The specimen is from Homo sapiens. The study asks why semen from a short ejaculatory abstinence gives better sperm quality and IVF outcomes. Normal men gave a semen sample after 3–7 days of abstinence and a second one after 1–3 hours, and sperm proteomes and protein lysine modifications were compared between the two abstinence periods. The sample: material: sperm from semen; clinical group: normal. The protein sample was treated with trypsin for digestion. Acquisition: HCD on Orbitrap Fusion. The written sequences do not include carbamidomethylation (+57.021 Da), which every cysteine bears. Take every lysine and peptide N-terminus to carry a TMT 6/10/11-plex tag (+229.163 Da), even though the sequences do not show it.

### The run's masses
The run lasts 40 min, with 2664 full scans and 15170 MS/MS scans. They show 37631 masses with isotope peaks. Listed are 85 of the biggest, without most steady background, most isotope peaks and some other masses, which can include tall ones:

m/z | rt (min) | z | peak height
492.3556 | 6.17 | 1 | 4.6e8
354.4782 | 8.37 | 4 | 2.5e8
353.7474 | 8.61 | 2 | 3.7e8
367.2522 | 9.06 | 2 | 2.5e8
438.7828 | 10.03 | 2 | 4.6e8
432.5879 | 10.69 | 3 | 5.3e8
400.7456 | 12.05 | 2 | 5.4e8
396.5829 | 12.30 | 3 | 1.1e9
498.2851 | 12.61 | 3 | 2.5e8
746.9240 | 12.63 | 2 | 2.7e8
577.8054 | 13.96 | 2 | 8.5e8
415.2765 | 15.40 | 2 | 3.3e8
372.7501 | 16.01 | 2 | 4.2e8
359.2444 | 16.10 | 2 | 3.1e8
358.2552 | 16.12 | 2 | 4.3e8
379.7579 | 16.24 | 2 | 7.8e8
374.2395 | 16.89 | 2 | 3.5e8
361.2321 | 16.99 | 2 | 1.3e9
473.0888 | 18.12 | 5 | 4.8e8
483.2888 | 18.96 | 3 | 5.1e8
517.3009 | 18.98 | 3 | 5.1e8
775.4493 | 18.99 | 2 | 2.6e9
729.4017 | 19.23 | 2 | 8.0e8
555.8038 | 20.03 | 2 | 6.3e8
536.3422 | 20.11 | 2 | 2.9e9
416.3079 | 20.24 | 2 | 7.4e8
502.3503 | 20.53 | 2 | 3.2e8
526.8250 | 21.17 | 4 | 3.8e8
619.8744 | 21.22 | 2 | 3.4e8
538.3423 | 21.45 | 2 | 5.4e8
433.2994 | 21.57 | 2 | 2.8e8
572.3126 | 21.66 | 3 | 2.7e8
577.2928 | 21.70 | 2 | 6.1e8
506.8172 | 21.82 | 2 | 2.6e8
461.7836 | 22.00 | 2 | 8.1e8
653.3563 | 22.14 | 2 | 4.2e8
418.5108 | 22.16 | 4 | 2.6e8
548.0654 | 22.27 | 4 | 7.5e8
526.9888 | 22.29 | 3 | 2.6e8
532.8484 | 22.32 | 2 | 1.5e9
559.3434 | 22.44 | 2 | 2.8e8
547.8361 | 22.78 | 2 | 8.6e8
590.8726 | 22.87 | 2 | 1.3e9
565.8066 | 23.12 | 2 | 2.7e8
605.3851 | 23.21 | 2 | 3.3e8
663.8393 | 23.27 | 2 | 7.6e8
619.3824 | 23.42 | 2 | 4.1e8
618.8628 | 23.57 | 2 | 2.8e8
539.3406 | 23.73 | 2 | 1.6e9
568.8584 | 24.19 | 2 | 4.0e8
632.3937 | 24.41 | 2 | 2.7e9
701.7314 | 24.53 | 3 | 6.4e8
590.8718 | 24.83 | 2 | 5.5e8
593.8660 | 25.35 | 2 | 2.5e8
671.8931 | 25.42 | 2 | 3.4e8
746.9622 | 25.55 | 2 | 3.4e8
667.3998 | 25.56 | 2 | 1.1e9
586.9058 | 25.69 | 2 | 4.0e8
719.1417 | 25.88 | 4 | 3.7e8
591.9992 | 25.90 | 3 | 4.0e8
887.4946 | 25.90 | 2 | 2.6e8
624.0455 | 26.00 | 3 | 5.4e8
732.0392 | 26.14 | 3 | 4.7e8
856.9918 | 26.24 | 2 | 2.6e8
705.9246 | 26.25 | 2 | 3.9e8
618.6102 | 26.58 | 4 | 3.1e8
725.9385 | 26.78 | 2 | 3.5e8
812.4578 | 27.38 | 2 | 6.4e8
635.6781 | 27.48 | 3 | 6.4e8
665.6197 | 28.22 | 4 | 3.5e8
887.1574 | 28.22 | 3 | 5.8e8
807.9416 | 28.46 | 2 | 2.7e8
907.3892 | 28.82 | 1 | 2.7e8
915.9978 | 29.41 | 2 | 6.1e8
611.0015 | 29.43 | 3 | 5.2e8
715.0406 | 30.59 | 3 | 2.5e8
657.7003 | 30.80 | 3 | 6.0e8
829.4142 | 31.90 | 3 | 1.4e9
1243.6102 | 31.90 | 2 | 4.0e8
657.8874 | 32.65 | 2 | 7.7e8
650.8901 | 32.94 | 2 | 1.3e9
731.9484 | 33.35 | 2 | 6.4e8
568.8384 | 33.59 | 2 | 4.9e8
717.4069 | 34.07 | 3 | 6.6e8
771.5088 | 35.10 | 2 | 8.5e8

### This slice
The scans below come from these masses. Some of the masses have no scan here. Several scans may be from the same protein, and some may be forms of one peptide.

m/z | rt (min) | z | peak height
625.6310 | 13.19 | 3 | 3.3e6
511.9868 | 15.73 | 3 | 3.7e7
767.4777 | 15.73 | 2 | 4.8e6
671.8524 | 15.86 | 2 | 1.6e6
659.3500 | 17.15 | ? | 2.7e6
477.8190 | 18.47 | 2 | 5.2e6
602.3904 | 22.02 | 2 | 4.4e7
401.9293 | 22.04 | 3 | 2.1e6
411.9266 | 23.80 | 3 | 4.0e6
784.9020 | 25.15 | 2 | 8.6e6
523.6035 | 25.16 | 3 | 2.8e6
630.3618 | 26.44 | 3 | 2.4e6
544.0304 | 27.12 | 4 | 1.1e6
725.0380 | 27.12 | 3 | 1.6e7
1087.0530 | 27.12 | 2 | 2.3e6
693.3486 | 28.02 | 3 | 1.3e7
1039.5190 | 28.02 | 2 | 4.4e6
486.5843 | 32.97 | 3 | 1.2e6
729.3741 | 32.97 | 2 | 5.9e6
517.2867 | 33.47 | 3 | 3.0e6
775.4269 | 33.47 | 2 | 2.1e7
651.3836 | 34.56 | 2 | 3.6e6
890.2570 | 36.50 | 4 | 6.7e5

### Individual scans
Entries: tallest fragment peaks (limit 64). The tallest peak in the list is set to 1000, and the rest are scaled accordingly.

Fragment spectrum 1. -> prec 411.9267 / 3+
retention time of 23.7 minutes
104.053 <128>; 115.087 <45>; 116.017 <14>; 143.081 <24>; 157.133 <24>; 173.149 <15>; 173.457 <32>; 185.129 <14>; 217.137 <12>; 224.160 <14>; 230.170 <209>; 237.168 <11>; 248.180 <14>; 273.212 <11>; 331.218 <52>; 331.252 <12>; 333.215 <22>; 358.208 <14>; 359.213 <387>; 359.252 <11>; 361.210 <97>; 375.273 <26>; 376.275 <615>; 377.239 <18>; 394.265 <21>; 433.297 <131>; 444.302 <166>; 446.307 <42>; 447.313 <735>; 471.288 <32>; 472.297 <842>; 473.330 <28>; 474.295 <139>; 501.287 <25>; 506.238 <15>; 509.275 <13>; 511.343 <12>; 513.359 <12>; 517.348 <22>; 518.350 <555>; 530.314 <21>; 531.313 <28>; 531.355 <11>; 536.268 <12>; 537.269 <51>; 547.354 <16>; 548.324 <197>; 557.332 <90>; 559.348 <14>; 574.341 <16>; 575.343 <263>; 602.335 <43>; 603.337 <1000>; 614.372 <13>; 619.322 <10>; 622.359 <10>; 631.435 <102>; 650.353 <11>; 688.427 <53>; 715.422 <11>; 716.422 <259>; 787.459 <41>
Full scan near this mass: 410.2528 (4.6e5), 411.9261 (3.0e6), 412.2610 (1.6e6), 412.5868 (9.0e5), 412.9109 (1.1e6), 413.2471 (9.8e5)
Match: EIMLAAK
Chance of being right: 99%
Source protein: Cytochrome c oxidase subunit 5B, mitochondrial (COX5B, P10606)
What each peak is:
376.275: y1
447.313: y2
224.160: y2^2
518.350: y3
631.435: y4
359.213: b1
472.297: b2
603.337: b3
716.422: b4
787.459: b5
359.252: y1-NH3
331.218: a1
444.302: a2
575.343: a3
688.427: a4
115.087: int. AA-CO
143.081: int. AA
157.133: int. LA-CO
185.129: int. LA
104.053: M immonium
230.170: tag ion

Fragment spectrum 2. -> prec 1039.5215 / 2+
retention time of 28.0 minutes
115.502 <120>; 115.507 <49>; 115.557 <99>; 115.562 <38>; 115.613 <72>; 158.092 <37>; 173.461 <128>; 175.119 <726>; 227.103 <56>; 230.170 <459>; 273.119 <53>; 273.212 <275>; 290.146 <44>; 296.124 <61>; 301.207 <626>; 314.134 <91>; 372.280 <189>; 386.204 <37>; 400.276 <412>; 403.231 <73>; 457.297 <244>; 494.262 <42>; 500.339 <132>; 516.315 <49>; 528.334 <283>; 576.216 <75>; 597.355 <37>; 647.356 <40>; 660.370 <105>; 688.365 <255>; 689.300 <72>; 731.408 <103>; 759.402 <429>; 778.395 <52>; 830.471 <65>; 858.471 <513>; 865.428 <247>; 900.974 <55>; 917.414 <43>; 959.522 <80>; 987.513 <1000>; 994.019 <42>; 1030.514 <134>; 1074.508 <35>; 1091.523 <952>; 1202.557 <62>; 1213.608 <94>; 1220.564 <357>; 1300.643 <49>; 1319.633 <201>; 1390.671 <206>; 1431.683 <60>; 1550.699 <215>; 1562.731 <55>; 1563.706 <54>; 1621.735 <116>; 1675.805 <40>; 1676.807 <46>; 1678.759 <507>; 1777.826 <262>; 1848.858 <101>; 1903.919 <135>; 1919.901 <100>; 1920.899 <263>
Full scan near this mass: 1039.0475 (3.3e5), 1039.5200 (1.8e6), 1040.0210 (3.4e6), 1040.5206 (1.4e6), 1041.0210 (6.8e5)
Match: AVGACAVEPESMMIIDR
Chance of being right: 99%
Source protein: Outer dynein arm-docking complex subunit 2 (ODAD2, Q5T2S8)
What each peak is:
175.119: y1
290.146: y2
403.231: y3
516.315: y4
647.356: y5
778.395: y6
865.428: y7
1091.523: y9
1220.564: y10
1319.633: y11
1390.671: y12
1550.699: y13
1621.735: y14
1678.759: y15
1777.826: y16
301.207: b1
400.276: b2
457.297: b3
528.334: b4
688.365: b5
759.402: b6
858.471: b7
987.513: b8
1213.608: b10
1300.643: b11
1431.683: b12
1562.731: b13
1675.805: b14
1903.919: b16
158.092: y1-NH3
273.119: y2-NH3
386.204: y3-NH3
1202.557: y10-H2O
273.212: a1
372.280: a2
500.339: a4
660.370: a5
731.408: a6
830.471: a7
959.522: a8
1030.514: parent-H2O^2
227.103: int. EP
296.124: int. PES-H2O
314.134: int. PES
576.216: int. PESMM
689.300: int. PESMMI
230.170: tag ion
1676.807: b14 isotope

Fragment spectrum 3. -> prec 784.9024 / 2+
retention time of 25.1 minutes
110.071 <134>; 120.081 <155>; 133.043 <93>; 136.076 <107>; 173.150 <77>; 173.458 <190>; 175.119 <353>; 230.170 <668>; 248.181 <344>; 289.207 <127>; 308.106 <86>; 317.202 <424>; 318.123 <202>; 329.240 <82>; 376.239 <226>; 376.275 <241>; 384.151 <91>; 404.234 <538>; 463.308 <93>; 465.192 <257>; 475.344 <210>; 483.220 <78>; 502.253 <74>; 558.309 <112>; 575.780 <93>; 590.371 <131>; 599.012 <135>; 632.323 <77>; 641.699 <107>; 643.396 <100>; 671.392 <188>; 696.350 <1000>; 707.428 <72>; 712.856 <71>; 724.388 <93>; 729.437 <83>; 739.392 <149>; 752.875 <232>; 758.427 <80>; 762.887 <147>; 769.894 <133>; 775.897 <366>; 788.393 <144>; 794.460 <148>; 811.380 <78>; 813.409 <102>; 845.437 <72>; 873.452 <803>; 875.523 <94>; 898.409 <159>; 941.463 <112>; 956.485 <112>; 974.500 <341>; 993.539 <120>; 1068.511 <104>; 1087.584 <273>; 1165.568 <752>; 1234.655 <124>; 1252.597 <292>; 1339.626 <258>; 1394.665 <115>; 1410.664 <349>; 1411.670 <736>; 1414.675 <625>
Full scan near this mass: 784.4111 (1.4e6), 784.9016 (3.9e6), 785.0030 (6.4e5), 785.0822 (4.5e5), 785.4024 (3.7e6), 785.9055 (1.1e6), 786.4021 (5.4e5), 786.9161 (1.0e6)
Match: SSPGLSDTIFCR
Chance of being right: 99%
Source protein: Ubiquitin carboxyl-terminal hydrolase MINDY-3 (MINDY3, Q9H8M7)
What each peak is:
175.119: y1
696.350: y5
811.380: y6
898.409: y7
1068.511: y9
1165.568: y10
1252.597: y11
317.202: b1
404.234: b2
558.309: b4
671.392: b5
758.427: b6
873.452: b7
974.500: b8
1087.584: b9
1234.655: b10
318.123: y2-NH3
465.192: y3-NH3
956.485: b8-H2O
289.207: a1
376.239: a2
643.396: a5
775.897: parent-H2O^2
308.106: int. FC
120.081: F immonium
133.043: C(cam) immonium
230.170: tag ion

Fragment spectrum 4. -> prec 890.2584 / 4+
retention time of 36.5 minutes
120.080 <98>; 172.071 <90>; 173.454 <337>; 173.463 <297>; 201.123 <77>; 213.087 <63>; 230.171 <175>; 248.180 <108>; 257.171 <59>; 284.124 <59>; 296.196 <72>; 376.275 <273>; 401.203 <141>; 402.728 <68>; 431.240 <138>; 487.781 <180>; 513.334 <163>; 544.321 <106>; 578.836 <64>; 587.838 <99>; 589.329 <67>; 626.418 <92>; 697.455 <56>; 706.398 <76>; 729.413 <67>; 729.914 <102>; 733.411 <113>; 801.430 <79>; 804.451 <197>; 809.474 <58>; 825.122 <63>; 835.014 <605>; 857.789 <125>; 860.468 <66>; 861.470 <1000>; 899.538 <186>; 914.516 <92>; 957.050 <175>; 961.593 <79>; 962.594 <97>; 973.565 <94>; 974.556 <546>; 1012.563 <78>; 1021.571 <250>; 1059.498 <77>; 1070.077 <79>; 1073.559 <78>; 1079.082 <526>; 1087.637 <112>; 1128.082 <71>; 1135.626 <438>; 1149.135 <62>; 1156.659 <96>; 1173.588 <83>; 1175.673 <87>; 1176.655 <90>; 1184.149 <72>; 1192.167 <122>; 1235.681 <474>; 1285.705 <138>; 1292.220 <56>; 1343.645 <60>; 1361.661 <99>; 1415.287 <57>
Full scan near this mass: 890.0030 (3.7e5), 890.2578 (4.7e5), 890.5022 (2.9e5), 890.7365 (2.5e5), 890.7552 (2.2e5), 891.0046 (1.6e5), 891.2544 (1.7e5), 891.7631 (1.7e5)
Match: MITSAAGIISLLDEDEPQLKEFALHK at M+1
Chance of being right: 99%
Source protein: 26S proteasome non-ATPase regulatory subunit 1 (PSMD1, Q99460)
What each peak is:
376.275: y1
513.334: y2
257.171: y2^2
626.418: y3
697.455: y4
973.565: y6
835.014: y10^2
899.538: y11^2
957.050: y12^2
1021.571: y13^2
1079.082: y14^2
1135.626: y15^2
1192.167: y16^2
1235.681: y17^2
1292.220: y18^2
733.411: b5
804.451: b6
861.470: b7
974.556: b8
1087.637: b9
1012.563: y13-H2O^2
1070.077: y14-H2O^2
1156.659: b10-H2O
201.123: int. IS
120.080: F immonium
230.171: tag ion

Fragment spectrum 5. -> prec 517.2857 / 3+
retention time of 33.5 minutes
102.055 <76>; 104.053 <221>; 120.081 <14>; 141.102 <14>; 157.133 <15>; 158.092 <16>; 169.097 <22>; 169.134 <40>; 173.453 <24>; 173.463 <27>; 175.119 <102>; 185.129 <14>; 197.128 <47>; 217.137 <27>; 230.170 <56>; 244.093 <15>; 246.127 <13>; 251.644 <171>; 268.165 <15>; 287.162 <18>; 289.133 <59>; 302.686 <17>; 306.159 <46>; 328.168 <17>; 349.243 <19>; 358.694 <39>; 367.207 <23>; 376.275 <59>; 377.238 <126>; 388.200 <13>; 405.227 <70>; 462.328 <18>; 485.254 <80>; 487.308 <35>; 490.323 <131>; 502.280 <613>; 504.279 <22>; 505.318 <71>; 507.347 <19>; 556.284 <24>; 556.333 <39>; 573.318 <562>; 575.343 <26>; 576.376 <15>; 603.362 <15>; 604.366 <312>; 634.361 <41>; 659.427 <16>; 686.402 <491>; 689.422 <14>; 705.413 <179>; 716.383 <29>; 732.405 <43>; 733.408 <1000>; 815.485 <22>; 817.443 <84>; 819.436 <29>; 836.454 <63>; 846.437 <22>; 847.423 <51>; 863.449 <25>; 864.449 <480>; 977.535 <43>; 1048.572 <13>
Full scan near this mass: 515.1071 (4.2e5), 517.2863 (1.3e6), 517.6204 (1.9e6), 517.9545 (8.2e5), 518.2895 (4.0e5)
Match: FLNEMIAPVMR
Chance of being right: 99%
Source protein: Prenylcysteine oxidase 1 (PCYOX1, Q9UHG3)
What each peak is:
175.119: y1
306.159: y2
405.227: y3
502.280: y4
251.644: y4^2
573.318: y5
287.162: y5^2
686.402: y6
817.443: y7
377.238: b1
490.323: b2
604.366: b3
733.408: b4
864.449: b5
977.535: b6
1048.572: b7
158.092: y1-NH3
289.133: y2-NH3
388.200: y3-NH3
485.254: y4-NH3
716.383: b4-NH3
846.437: b5-H2O
847.423: b5-NH3
349.243: a1
462.328: a2
576.376: a3
705.413: a4
836.454: a5
141.102: int. AP-CO
157.133: int. IA-CO
169.097: int. AP
169.134: int. PV-CO
185.129: int. IA
197.128: int. PV
244.093: int. NE
268.165: int. APV
328.168: int. PVM
102.055: E immonium
104.053: M immonium
120.081: F immonium
230.170: tag ion

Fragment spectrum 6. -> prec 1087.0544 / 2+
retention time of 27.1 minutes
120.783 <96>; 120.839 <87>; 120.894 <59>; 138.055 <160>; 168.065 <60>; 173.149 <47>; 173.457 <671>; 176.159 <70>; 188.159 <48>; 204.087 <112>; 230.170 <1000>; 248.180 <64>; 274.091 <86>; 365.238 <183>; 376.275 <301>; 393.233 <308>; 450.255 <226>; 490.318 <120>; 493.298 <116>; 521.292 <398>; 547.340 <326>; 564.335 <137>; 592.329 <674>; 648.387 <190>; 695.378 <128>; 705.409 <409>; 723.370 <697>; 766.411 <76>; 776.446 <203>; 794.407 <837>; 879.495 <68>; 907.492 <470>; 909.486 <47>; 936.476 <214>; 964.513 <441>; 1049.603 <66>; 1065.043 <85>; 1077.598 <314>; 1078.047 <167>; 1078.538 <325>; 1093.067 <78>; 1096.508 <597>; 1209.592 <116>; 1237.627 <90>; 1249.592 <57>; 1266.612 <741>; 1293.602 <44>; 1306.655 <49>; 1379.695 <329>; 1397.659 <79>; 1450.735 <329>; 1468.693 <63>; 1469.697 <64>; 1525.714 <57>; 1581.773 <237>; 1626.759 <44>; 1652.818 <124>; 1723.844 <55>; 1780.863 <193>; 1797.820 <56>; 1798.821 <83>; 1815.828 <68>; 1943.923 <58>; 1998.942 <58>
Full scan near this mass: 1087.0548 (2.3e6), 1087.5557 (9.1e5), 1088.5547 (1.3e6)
Match: YGAAMALGICCAGTGNK
Chance of being right: 99%
Source protein: 26S proteasome non-ATPase regulatory subunit 1 (PSMD1, Q99460)
What each peak is:
376.275: y1
490.318: y2
547.340: y3
648.387: y4
705.409: y5
776.446: y6
936.476: y7
1096.508: y8
1209.592: y9
1266.612: y10
1379.695: y11
1450.735: y12
1581.773: y13
1652.818: y14
1723.844: y15
1780.863: y16
393.233: b1
450.255: b2
521.292: b3
592.329: b4
723.370: b5
794.407: b6
907.492: b7
964.513: b8
1077.598: b9
1237.627: b10
1397.659: b11
1468.693: b12
1525.714: b13
1626.759: b14
1797.820: b16
1249.592: y10-NH3
365.238: a1
493.298: a3
564.335: a4
695.378: a5
766.411: a6
879.495: a7
1049.603: a9
1078.047: parent-H2O^2
1078.538: parent-NH3^2
230.170: tag ion
1469.697: b12 isotope
1798.821: b16 isotope

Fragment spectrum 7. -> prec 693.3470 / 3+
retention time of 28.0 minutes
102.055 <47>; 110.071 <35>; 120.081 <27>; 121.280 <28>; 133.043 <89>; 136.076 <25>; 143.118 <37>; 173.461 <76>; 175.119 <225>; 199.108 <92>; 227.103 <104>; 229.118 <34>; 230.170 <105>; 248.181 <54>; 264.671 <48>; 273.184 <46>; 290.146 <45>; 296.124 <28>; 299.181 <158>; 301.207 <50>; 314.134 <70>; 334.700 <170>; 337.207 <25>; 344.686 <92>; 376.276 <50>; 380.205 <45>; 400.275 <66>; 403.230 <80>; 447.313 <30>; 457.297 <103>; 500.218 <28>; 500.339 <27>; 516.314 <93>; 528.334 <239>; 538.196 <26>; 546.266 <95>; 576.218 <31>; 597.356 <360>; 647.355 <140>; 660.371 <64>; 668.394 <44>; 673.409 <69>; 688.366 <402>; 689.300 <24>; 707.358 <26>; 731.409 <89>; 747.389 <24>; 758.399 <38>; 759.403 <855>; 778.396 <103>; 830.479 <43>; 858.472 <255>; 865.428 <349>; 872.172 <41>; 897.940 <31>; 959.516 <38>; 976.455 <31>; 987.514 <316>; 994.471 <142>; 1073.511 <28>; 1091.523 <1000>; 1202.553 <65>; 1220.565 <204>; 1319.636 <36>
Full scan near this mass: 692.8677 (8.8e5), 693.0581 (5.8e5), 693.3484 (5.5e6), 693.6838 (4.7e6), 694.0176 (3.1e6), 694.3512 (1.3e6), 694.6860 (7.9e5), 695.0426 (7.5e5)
The same neutral mass as scan 2, at another charge and at about the same time. Shared peaks include scan 2's y3, y4, y5, y6, y7, y9, y10 and y11.
Match: AVGACAVEPESMMIIDR
Chance of being right: 99%
Source protein: Outer dynein arm-docking complex subunit 2 (ODAD2, Q5T2S8)
What each peak is:
175.119: y1
290.146: y2
403.230: y3
516.314: y4
647.355: y5
778.396: y6
865.428: y7
994.471: y8
1091.523: y9
546.266: y9^2
1220.565: y10
1319.636: y11
301.207: b1
400.275: b2
457.297: b3
528.334: b4
688.366: b5
759.403: b6
858.472: b7
987.514: b8
976.455: y8-H2O
1073.511: y9-H2O
1202.553: y10-H2O
500.339: a4
660.371: a5
731.409: a6
830.479: a7
959.516: a8
199.108: int. EP-CO
227.103: int. EP
229.118: int. VE
296.124: int. PES-H2O
314.134: int. PES
576.218: int. PESMM
689.300: int. PESMMI
102.055: E immonium
133.043: C(cam) immonium
230.170: tag ion

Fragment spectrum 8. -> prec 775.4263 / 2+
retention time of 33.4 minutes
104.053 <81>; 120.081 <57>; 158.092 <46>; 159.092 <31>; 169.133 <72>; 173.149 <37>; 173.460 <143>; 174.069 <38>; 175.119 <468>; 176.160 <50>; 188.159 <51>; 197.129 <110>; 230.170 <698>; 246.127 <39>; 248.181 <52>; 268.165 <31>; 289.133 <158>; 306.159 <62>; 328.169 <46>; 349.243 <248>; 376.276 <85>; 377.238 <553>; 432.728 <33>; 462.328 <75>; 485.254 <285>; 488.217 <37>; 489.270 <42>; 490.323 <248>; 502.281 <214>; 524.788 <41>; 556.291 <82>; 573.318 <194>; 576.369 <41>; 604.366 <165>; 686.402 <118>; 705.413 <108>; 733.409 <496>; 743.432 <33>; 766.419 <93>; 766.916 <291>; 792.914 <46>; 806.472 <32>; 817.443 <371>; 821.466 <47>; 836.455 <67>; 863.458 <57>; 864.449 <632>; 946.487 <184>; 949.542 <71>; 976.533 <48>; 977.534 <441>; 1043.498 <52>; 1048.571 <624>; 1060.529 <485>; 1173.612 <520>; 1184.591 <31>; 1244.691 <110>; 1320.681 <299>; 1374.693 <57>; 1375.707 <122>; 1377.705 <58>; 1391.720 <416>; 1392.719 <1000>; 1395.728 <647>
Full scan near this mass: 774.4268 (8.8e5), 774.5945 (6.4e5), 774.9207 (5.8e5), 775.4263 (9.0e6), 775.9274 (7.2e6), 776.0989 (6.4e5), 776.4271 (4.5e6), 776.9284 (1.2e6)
Same neutral mass as scan 5, at another charge and at about the same time. Shared peaks include scan 5's b6, b7, y1, y2, y4, y5, y6 and y7.
Match: FLNEMIAPVMR
Chance of being right: 99%
Source protein: Prenylcysteine oxidase 1 (PCYOX1, Q9UHG3)
What each peak is:
175.119: y1
306.159: y2
502.281: y4
573.318: y5
686.402: y6
817.443: y7
946.487: y8
1060.529: y9
1173.612: y10
377.238: b1
490.323: b2
604.366: b3
733.409: b4
864.449: b5
977.534: b6
1048.571: b7
1244.691: b9
158.092: y1-NH3
289.133: y2-NH3
485.254: y4-NH3
556.291: y5-NH3
1043.498: y9-NH3
349.243: a1
462.328: a2
576.369: a3
705.413: a4
836.455: a5
949.542: a6
766.419: parent-H2O^2
766.916: parent-NH3^2
169.133: int. PV-CO
197.129: int. PV
268.165: int. APV
328.169: int. PVM
488.217: int. LNEM
104.053: M immonium
120.081: F immonium
230.170: tag ion

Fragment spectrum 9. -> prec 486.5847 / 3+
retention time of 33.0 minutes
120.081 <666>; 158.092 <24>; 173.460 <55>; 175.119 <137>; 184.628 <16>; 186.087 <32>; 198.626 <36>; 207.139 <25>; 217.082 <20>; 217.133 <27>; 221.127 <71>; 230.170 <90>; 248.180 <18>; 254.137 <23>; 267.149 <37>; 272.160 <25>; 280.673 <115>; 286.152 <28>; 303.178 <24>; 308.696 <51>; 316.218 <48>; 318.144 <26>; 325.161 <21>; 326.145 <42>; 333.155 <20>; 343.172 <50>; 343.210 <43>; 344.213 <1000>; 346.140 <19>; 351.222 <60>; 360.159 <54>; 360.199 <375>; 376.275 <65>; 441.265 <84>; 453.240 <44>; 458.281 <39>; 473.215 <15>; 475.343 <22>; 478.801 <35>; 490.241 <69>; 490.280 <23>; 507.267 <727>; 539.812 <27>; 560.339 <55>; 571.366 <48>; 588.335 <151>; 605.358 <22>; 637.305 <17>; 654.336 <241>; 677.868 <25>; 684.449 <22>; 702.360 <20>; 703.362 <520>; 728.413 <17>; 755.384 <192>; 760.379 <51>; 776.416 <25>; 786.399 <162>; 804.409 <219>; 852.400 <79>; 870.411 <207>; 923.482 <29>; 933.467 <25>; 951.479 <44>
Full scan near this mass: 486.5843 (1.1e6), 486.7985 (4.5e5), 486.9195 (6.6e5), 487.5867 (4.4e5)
Match: NPFDTFFGQR
Chance of being right: 99%
Source protein: DnaJ homolog subfamily B member 1 (DNAJB1, P25685)
What each peak is:
175.119: y1
303.178: y2
360.199: y3
507.267: y4
254.137: y4^2
654.336: y5
755.384: y6
870.411: y7
344.213: b1
441.265: b2
588.335: b3
703.362: b4
804.409: b5
951.479: b6
158.092: y1-NH3
286.152: y2-NH3
343.172: y3-NH3
490.241: y4-NH3
637.305: y5-NH3
852.400: y7-H2O
786.399: b5-H2O
933.467: b6-H2O
316.218: a1
560.339: a3
776.416: a5
923.482: a6
186.087: int. GQ
217.082: int. DT
333.155: int. FGQ
120.081: F immonium
230.170: tag ion

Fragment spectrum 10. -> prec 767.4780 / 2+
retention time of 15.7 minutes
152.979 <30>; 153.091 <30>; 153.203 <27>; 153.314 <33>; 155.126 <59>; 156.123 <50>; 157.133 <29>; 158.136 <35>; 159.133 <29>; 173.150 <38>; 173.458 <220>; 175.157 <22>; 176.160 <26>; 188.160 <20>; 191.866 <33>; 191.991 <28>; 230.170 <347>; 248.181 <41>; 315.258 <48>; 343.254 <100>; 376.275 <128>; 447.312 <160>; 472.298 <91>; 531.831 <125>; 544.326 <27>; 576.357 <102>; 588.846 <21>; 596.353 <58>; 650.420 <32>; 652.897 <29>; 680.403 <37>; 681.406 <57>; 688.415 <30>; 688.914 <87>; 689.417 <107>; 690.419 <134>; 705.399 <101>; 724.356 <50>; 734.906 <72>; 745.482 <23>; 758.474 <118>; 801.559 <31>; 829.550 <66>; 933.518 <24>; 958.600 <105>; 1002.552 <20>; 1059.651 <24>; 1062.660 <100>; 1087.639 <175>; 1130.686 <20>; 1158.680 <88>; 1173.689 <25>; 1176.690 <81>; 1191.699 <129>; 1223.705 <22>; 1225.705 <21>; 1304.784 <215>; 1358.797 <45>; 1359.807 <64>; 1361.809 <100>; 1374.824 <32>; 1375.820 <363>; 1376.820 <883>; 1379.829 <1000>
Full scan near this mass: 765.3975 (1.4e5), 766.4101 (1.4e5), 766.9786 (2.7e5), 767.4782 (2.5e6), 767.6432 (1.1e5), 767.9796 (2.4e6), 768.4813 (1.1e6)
Match: LEKEEAK
Chance of being right: 99%
Source protein: cAMP-dependent protein kinase type I-alpha regulatory subunit (PRKAR1A, P10644)
What each peak is:
376.275: y1
447.312: y2
576.357: y3
705.399: y4
1062.660: y5
531.831: y5^2
1191.699: y6
596.353: y6^2
343.254: b1
472.298: b2
829.550: b3
958.600: b4
1087.639: b5
544.326: b5^2
1158.680: b6
1173.689: y6-H2O
315.258: a1
801.559: a3
1059.651: a5
1130.686: a6
758.474: parent-H2O^2
230.170: tag ion

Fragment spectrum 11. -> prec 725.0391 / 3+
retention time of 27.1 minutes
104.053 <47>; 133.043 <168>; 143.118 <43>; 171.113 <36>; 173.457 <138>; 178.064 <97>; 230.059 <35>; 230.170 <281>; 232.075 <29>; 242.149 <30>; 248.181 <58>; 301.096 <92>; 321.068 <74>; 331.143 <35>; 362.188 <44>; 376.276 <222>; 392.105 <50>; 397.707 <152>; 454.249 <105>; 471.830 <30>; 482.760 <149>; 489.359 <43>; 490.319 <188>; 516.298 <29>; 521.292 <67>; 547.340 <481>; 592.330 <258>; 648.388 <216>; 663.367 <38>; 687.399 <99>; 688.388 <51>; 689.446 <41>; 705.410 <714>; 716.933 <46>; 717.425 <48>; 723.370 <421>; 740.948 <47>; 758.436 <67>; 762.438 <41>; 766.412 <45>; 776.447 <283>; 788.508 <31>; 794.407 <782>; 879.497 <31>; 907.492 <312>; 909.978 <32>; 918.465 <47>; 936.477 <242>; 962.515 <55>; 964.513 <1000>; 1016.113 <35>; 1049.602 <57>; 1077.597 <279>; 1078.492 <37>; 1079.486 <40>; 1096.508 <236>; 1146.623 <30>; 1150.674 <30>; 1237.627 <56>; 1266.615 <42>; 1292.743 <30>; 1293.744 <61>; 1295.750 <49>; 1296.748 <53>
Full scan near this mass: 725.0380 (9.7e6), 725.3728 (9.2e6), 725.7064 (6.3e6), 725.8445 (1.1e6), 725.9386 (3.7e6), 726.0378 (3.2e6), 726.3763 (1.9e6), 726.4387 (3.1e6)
The same neutral mass as scan 6, in a different charge state and at about the same time. The peaks in common include that scan's y2, y3, y4, y5, y6, y7, y8 and y10.
Match: YGAAMALGICCAGTGNK
Chance of being right: 99%
Source protein: 26S proteasome non-ATPase regulatory subunit 1 (PSMD1, Q99460)
What each peak is:
376.276: y1
490.319: y2
547.340: y3
648.388: y4
705.410: y5
776.447: y6
936.477: y7
1096.508: y8
1266.615: y10
521.292: b3
592.330: b4
723.370: b5
794.407: b6
907.492: b7
964.513: b8
1077.597: b9
1237.627: b10
687.399: y5-H2O
688.388: y5-NH3
758.436: y6-H2O
918.465: y7-H2O
1078.492: y8-H2O
1079.486: y8-NH3
766.412: a6
879.497: a7
1049.602: a9
143.118: int. LG-CO
171.113: int. LG
232.075: int. CA
242.149: int. ALG
321.068: int. CC
331.143: int. GIC
392.105: int. CCA
104.053: M immonium
133.043: C(cam) immonium
230.170: tag ion
Probably co-isolated: ANTFVAELK/2 at m/z 725.94, with y2 489.359, b3 516.298, b4 663.367, b5 762.438, y5 788.508, b7 962.515, y8 1150.674

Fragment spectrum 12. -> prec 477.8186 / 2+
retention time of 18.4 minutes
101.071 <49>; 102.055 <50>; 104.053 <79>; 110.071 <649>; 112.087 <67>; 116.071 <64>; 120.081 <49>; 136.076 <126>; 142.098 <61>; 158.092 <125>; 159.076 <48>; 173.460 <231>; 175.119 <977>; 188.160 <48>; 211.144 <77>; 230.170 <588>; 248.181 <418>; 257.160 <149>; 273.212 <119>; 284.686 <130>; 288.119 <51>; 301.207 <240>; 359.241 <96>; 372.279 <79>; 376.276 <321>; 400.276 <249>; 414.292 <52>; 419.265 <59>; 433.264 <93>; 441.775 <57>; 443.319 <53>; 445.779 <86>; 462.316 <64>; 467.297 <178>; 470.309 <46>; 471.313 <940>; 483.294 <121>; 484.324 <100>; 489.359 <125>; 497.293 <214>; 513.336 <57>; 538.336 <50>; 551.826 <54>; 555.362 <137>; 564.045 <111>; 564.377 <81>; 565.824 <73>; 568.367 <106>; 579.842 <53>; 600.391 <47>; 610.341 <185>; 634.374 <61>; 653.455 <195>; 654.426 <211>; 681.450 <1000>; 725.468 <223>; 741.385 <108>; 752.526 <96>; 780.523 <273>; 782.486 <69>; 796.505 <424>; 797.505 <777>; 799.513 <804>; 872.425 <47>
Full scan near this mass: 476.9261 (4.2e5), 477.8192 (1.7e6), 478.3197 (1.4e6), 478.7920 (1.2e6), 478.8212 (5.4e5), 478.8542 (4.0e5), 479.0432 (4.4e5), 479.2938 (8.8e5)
Match: AVAPLVR
Chance of being right: 99%
Source protein: Outer dynein arm-docking complex subunit 2 (ODAD2, Q5T2S8)
What each peak is:
175.119: y1
484.324: y4
555.362: y5
654.426: y6
301.207: b1
400.276: b2
471.313: b3
568.367: b4
681.450: b5
780.523: b6
158.092: y1-NH3
257.160: y2-NH3
467.297: y4-NH3
538.336: y5-NH3
273.212: a1
372.279: a2
443.319: a3
653.455: a5
752.526: a6
112.087: R-NH3 immonium
230.170: tag ion

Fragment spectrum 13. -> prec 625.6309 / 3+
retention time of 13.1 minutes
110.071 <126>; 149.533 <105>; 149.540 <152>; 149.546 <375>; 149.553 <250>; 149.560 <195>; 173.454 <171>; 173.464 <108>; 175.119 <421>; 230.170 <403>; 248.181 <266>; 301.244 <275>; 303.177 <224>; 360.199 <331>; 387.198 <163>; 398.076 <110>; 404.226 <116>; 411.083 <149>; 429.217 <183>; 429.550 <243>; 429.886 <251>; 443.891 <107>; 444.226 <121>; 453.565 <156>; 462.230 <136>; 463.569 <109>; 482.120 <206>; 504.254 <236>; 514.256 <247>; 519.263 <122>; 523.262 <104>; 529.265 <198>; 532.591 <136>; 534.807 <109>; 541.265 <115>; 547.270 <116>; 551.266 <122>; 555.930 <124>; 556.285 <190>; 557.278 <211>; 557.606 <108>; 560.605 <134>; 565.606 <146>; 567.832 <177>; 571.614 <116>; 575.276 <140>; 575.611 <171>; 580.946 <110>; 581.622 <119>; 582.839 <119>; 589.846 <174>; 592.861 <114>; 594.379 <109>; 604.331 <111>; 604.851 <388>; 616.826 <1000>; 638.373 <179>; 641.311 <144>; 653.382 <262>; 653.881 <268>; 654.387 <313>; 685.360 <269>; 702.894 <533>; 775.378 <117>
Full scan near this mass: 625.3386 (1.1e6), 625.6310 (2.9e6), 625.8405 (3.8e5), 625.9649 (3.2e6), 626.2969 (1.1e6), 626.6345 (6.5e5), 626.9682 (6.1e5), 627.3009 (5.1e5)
Match: unknown

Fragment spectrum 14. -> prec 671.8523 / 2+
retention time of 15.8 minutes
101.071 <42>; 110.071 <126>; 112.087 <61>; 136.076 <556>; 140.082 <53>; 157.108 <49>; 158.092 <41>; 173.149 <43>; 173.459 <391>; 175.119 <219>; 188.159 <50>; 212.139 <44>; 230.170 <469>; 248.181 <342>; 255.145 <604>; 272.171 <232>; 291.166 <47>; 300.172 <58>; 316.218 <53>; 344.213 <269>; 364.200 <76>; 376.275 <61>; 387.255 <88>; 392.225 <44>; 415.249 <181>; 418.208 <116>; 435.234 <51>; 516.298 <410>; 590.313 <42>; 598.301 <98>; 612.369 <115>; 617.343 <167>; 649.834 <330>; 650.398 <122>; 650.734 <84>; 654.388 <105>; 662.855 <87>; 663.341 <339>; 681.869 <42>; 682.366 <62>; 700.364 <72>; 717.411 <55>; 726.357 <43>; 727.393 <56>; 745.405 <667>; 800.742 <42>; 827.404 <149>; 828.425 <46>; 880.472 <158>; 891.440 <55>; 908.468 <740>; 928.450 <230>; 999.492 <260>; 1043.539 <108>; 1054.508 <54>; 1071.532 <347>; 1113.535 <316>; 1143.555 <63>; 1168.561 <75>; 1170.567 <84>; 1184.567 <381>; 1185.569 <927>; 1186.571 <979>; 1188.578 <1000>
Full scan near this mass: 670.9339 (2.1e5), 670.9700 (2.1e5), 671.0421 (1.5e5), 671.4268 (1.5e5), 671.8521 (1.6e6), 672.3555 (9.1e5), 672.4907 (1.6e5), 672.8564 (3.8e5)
Match: NATTQYYPR
Chance of being right: 99%
Source protein: Dynein axonemal intermediate chain 3 (DNAI3, Q8IWG1)
What each peak is:
175.119: y1
272.171: y2
435.234: y3
598.301: y4
726.357: y5
827.404: y6
928.450: y7
999.492: y8
344.213: b1
415.249: b2
516.298: b3
617.343: b4
745.405: b5
908.468: b6
1071.532: b7
157.108: y1-H2O
158.092: y1-NH3
255.145: y2-NH3
418.208: y3-NH3
727.393: b5-H2O
891.440: b6-NH3
1054.508: b7-NH3
316.218: a1
387.255: a2
717.411: a5
880.472: a6
1043.539: a7
663.341: parent-NH3^2
101.071: Q immonium
112.087: R-NH3 immonium
136.076: Y immonium
230.170: tag ion

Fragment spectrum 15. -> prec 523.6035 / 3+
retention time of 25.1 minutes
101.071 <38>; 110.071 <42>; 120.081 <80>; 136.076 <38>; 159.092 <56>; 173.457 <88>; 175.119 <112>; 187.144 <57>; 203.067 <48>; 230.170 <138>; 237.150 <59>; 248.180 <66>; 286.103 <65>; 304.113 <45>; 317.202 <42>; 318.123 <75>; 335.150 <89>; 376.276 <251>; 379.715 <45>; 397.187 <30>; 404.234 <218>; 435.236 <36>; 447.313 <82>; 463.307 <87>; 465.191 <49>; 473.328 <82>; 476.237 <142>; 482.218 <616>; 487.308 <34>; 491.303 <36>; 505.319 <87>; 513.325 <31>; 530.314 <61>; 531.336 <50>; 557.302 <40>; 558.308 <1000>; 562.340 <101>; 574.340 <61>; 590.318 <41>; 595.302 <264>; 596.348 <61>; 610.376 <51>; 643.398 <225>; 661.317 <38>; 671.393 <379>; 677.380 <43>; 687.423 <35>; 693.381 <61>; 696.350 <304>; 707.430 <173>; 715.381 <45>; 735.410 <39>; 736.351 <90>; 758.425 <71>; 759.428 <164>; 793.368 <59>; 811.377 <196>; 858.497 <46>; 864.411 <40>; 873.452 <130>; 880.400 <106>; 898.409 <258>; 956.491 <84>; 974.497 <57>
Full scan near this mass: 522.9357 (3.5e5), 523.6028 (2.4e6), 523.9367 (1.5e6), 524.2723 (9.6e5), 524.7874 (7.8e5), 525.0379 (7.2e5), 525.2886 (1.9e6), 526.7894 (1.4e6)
The same neutral mass as scan 3, in a different charge state and at about the same time. Shared peaks include scan 3's b5, b6, b7, b8, y1, y5, y6 and y7.
Match: SSPGLSDTIFCR
Chance of being right: 99%
Source protein: Ubiquitin carboxyl-terminal hydrolase MINDY-3 (MINDY3, Q9H8M7)
What each peak is:
175.119: y1
335.150: y2
482.218: y3
595.302: y4
696.350: y5
811.377: y6
898.409: y7
317.202: b1
404.234: b2
558.308: b4
671.393: b5
758.425: b6
873.452: b7
974.497: b8
318.123: y2-NH3
465.191: y3-NH3
793.368: y6-H2O
397.187: y6-H2O^2
880.400: y7-H2O
956.491: b8-H2O
530.314: a4
643.398: a5
203.067: int. SD
286.103: int. SDT-H2O
304.113: int. SDT
120.081: F immonium
230.170: tag ion
Probably co-isolated: DMPYQPFSK/3 at m/z 524.28, with y1 376.276, y2 463.307, b2 476.237, y3 610.376, y4 707.430, b4 736.351, b5 864.411

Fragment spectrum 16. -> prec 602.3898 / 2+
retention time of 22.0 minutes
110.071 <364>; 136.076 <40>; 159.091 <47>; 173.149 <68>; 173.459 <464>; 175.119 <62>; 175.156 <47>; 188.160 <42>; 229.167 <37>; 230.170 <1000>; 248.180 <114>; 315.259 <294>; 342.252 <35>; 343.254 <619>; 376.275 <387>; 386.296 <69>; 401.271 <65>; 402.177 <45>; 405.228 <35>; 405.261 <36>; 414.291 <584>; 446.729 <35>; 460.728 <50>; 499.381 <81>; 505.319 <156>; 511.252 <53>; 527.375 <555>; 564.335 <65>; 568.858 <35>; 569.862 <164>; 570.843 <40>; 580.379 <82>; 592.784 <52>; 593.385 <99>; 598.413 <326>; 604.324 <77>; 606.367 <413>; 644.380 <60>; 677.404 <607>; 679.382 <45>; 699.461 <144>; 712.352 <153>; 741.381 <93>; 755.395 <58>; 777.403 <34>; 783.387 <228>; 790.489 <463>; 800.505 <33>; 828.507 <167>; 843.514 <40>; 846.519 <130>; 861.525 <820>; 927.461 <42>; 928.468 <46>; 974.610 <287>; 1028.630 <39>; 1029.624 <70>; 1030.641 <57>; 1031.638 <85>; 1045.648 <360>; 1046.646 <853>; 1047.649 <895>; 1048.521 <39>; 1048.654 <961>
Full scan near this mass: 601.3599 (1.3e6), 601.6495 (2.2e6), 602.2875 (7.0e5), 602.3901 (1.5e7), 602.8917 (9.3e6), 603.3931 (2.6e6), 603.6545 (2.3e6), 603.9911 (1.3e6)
Match: LALATEK
Chance of being right: 99%
Source protein: Outer dynein arm-docking complex subunit 2 (ODAD2, Q5T2S8)
What each peak is:
376.275: y1
505.319: y2
606.367: y3
677.404: y4
790.489: y5
861.525: y6
343.254: b1
414.291: b2
527.375: b3
598.413: b4
699.461: b5
828.507: b6
843.514: y6-H2O
315.259: a1
386.296: a2
499.381: a3
800.505: a6
593.385: parent-H2O^2
230.170: tag ion

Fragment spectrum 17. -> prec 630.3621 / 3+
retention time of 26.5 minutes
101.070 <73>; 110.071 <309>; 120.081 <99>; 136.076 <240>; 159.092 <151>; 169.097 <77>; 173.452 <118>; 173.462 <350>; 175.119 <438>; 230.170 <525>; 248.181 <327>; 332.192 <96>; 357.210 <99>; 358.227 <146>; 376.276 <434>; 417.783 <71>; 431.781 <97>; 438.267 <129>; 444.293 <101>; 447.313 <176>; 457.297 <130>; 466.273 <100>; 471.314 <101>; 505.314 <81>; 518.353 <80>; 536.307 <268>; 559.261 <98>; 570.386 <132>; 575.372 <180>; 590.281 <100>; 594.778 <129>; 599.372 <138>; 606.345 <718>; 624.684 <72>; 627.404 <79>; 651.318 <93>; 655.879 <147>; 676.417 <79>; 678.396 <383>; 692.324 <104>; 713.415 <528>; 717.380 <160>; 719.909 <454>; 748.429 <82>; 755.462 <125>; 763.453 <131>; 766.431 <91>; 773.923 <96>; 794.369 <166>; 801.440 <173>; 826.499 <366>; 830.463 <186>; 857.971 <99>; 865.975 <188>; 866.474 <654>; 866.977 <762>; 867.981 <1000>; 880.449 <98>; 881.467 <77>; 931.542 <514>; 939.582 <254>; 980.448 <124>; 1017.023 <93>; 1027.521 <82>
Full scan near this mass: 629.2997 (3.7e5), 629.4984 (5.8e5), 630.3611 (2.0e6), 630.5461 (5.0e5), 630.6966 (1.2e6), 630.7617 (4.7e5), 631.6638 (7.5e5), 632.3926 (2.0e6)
Match: QKFFSDVQYLR
Chance of being right: 99%
Source protein: Probable E3 ubiquitin-protein ligase MARCHF10 (MARCHF10, Q8NA82)
What each peak is:
175.119: y1
678.396: y5
880.449: y7
1027.521: y8
766.431: y10^2
358.227: b1
431.781: b3^2
505.314: b4^2
606.345: b6^2
655.879: b7^2
719.909: b8^2
801.440: b9^2
624.684: parent-NH3^3
101.070: Q immonium
120.081: F immonium
136.076: Y immonium
230.170: tag ion

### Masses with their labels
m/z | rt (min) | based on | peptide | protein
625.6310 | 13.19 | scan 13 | not assigned | -
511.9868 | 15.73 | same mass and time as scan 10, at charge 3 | LEKEEAK | PRKAR1A
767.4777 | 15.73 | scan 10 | LEKEEAK | PRKAR1A
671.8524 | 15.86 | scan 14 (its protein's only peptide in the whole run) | NATTQYYPR | DNAI3 (rests on one peptide)
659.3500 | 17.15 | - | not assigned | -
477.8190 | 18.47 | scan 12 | AVAPLVR | ODAD2
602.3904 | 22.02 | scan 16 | LALATEK | ODAD2
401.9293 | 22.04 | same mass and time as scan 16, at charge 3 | LALATEK | ODAD2
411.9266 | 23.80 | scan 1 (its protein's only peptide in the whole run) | EIMLAAK | COX5B (rests on one peptide)
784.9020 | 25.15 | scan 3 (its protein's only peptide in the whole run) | SSPGLSDTIFCR | MINDY3 (rests on one peptide)
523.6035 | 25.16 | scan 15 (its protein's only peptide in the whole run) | SSPGLSDTIFCR | MINDY3 (rests on one peptide)
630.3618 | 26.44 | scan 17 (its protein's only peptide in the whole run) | QKFFSDVQYLR | MARCHF10 (rests on one peptide)
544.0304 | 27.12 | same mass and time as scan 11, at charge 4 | YGAAMALGICCAGTGNK | PSMD1
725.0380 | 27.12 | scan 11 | YGAAMALGICCAGTGNK | PSMD1
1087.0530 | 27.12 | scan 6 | YGAAMALGICCAGTGNK | PSMD1
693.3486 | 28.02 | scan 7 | AVGACAVEPESMMIIDR | ODAD2
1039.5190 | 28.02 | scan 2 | AVGACAVEPESMMIIDR | ODAD2
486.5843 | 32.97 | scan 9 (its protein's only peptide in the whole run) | NPFDTFFGQR | DNAJB1 (rests on one peptide)
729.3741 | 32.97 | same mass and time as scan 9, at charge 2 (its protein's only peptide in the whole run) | NPFDTFFGQR | DNAJB1 (rests on one peptide)
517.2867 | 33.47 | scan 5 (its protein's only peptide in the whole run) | FLNEMIAPVMR | PCYOX1 (rests on one peptide)
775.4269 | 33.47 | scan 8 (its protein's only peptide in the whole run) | FLNEMIAPVMR | PCYOX1 (rests on one peptide)
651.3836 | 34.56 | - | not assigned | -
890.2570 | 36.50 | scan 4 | MITSAAGIISLLDEDEPQLKEFALHK at M+1 | PSMD1

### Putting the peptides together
- Scans 2, 7, 12 and 16: 3 peptides of Outer dynein arm-docking complex subunit 2 (ODAD2, Q5T2S8). These scans cover residues 820-836, 964-970 and 1034-1040 of its 1044 residues.
- Scans 4, 6 and 11: 2 peptides of 26S proteasome non-ATPase regulatory subunit 1 (PSMD1, Q99460). These scans cover residues 1-26 and 650-666 of its 953 residues.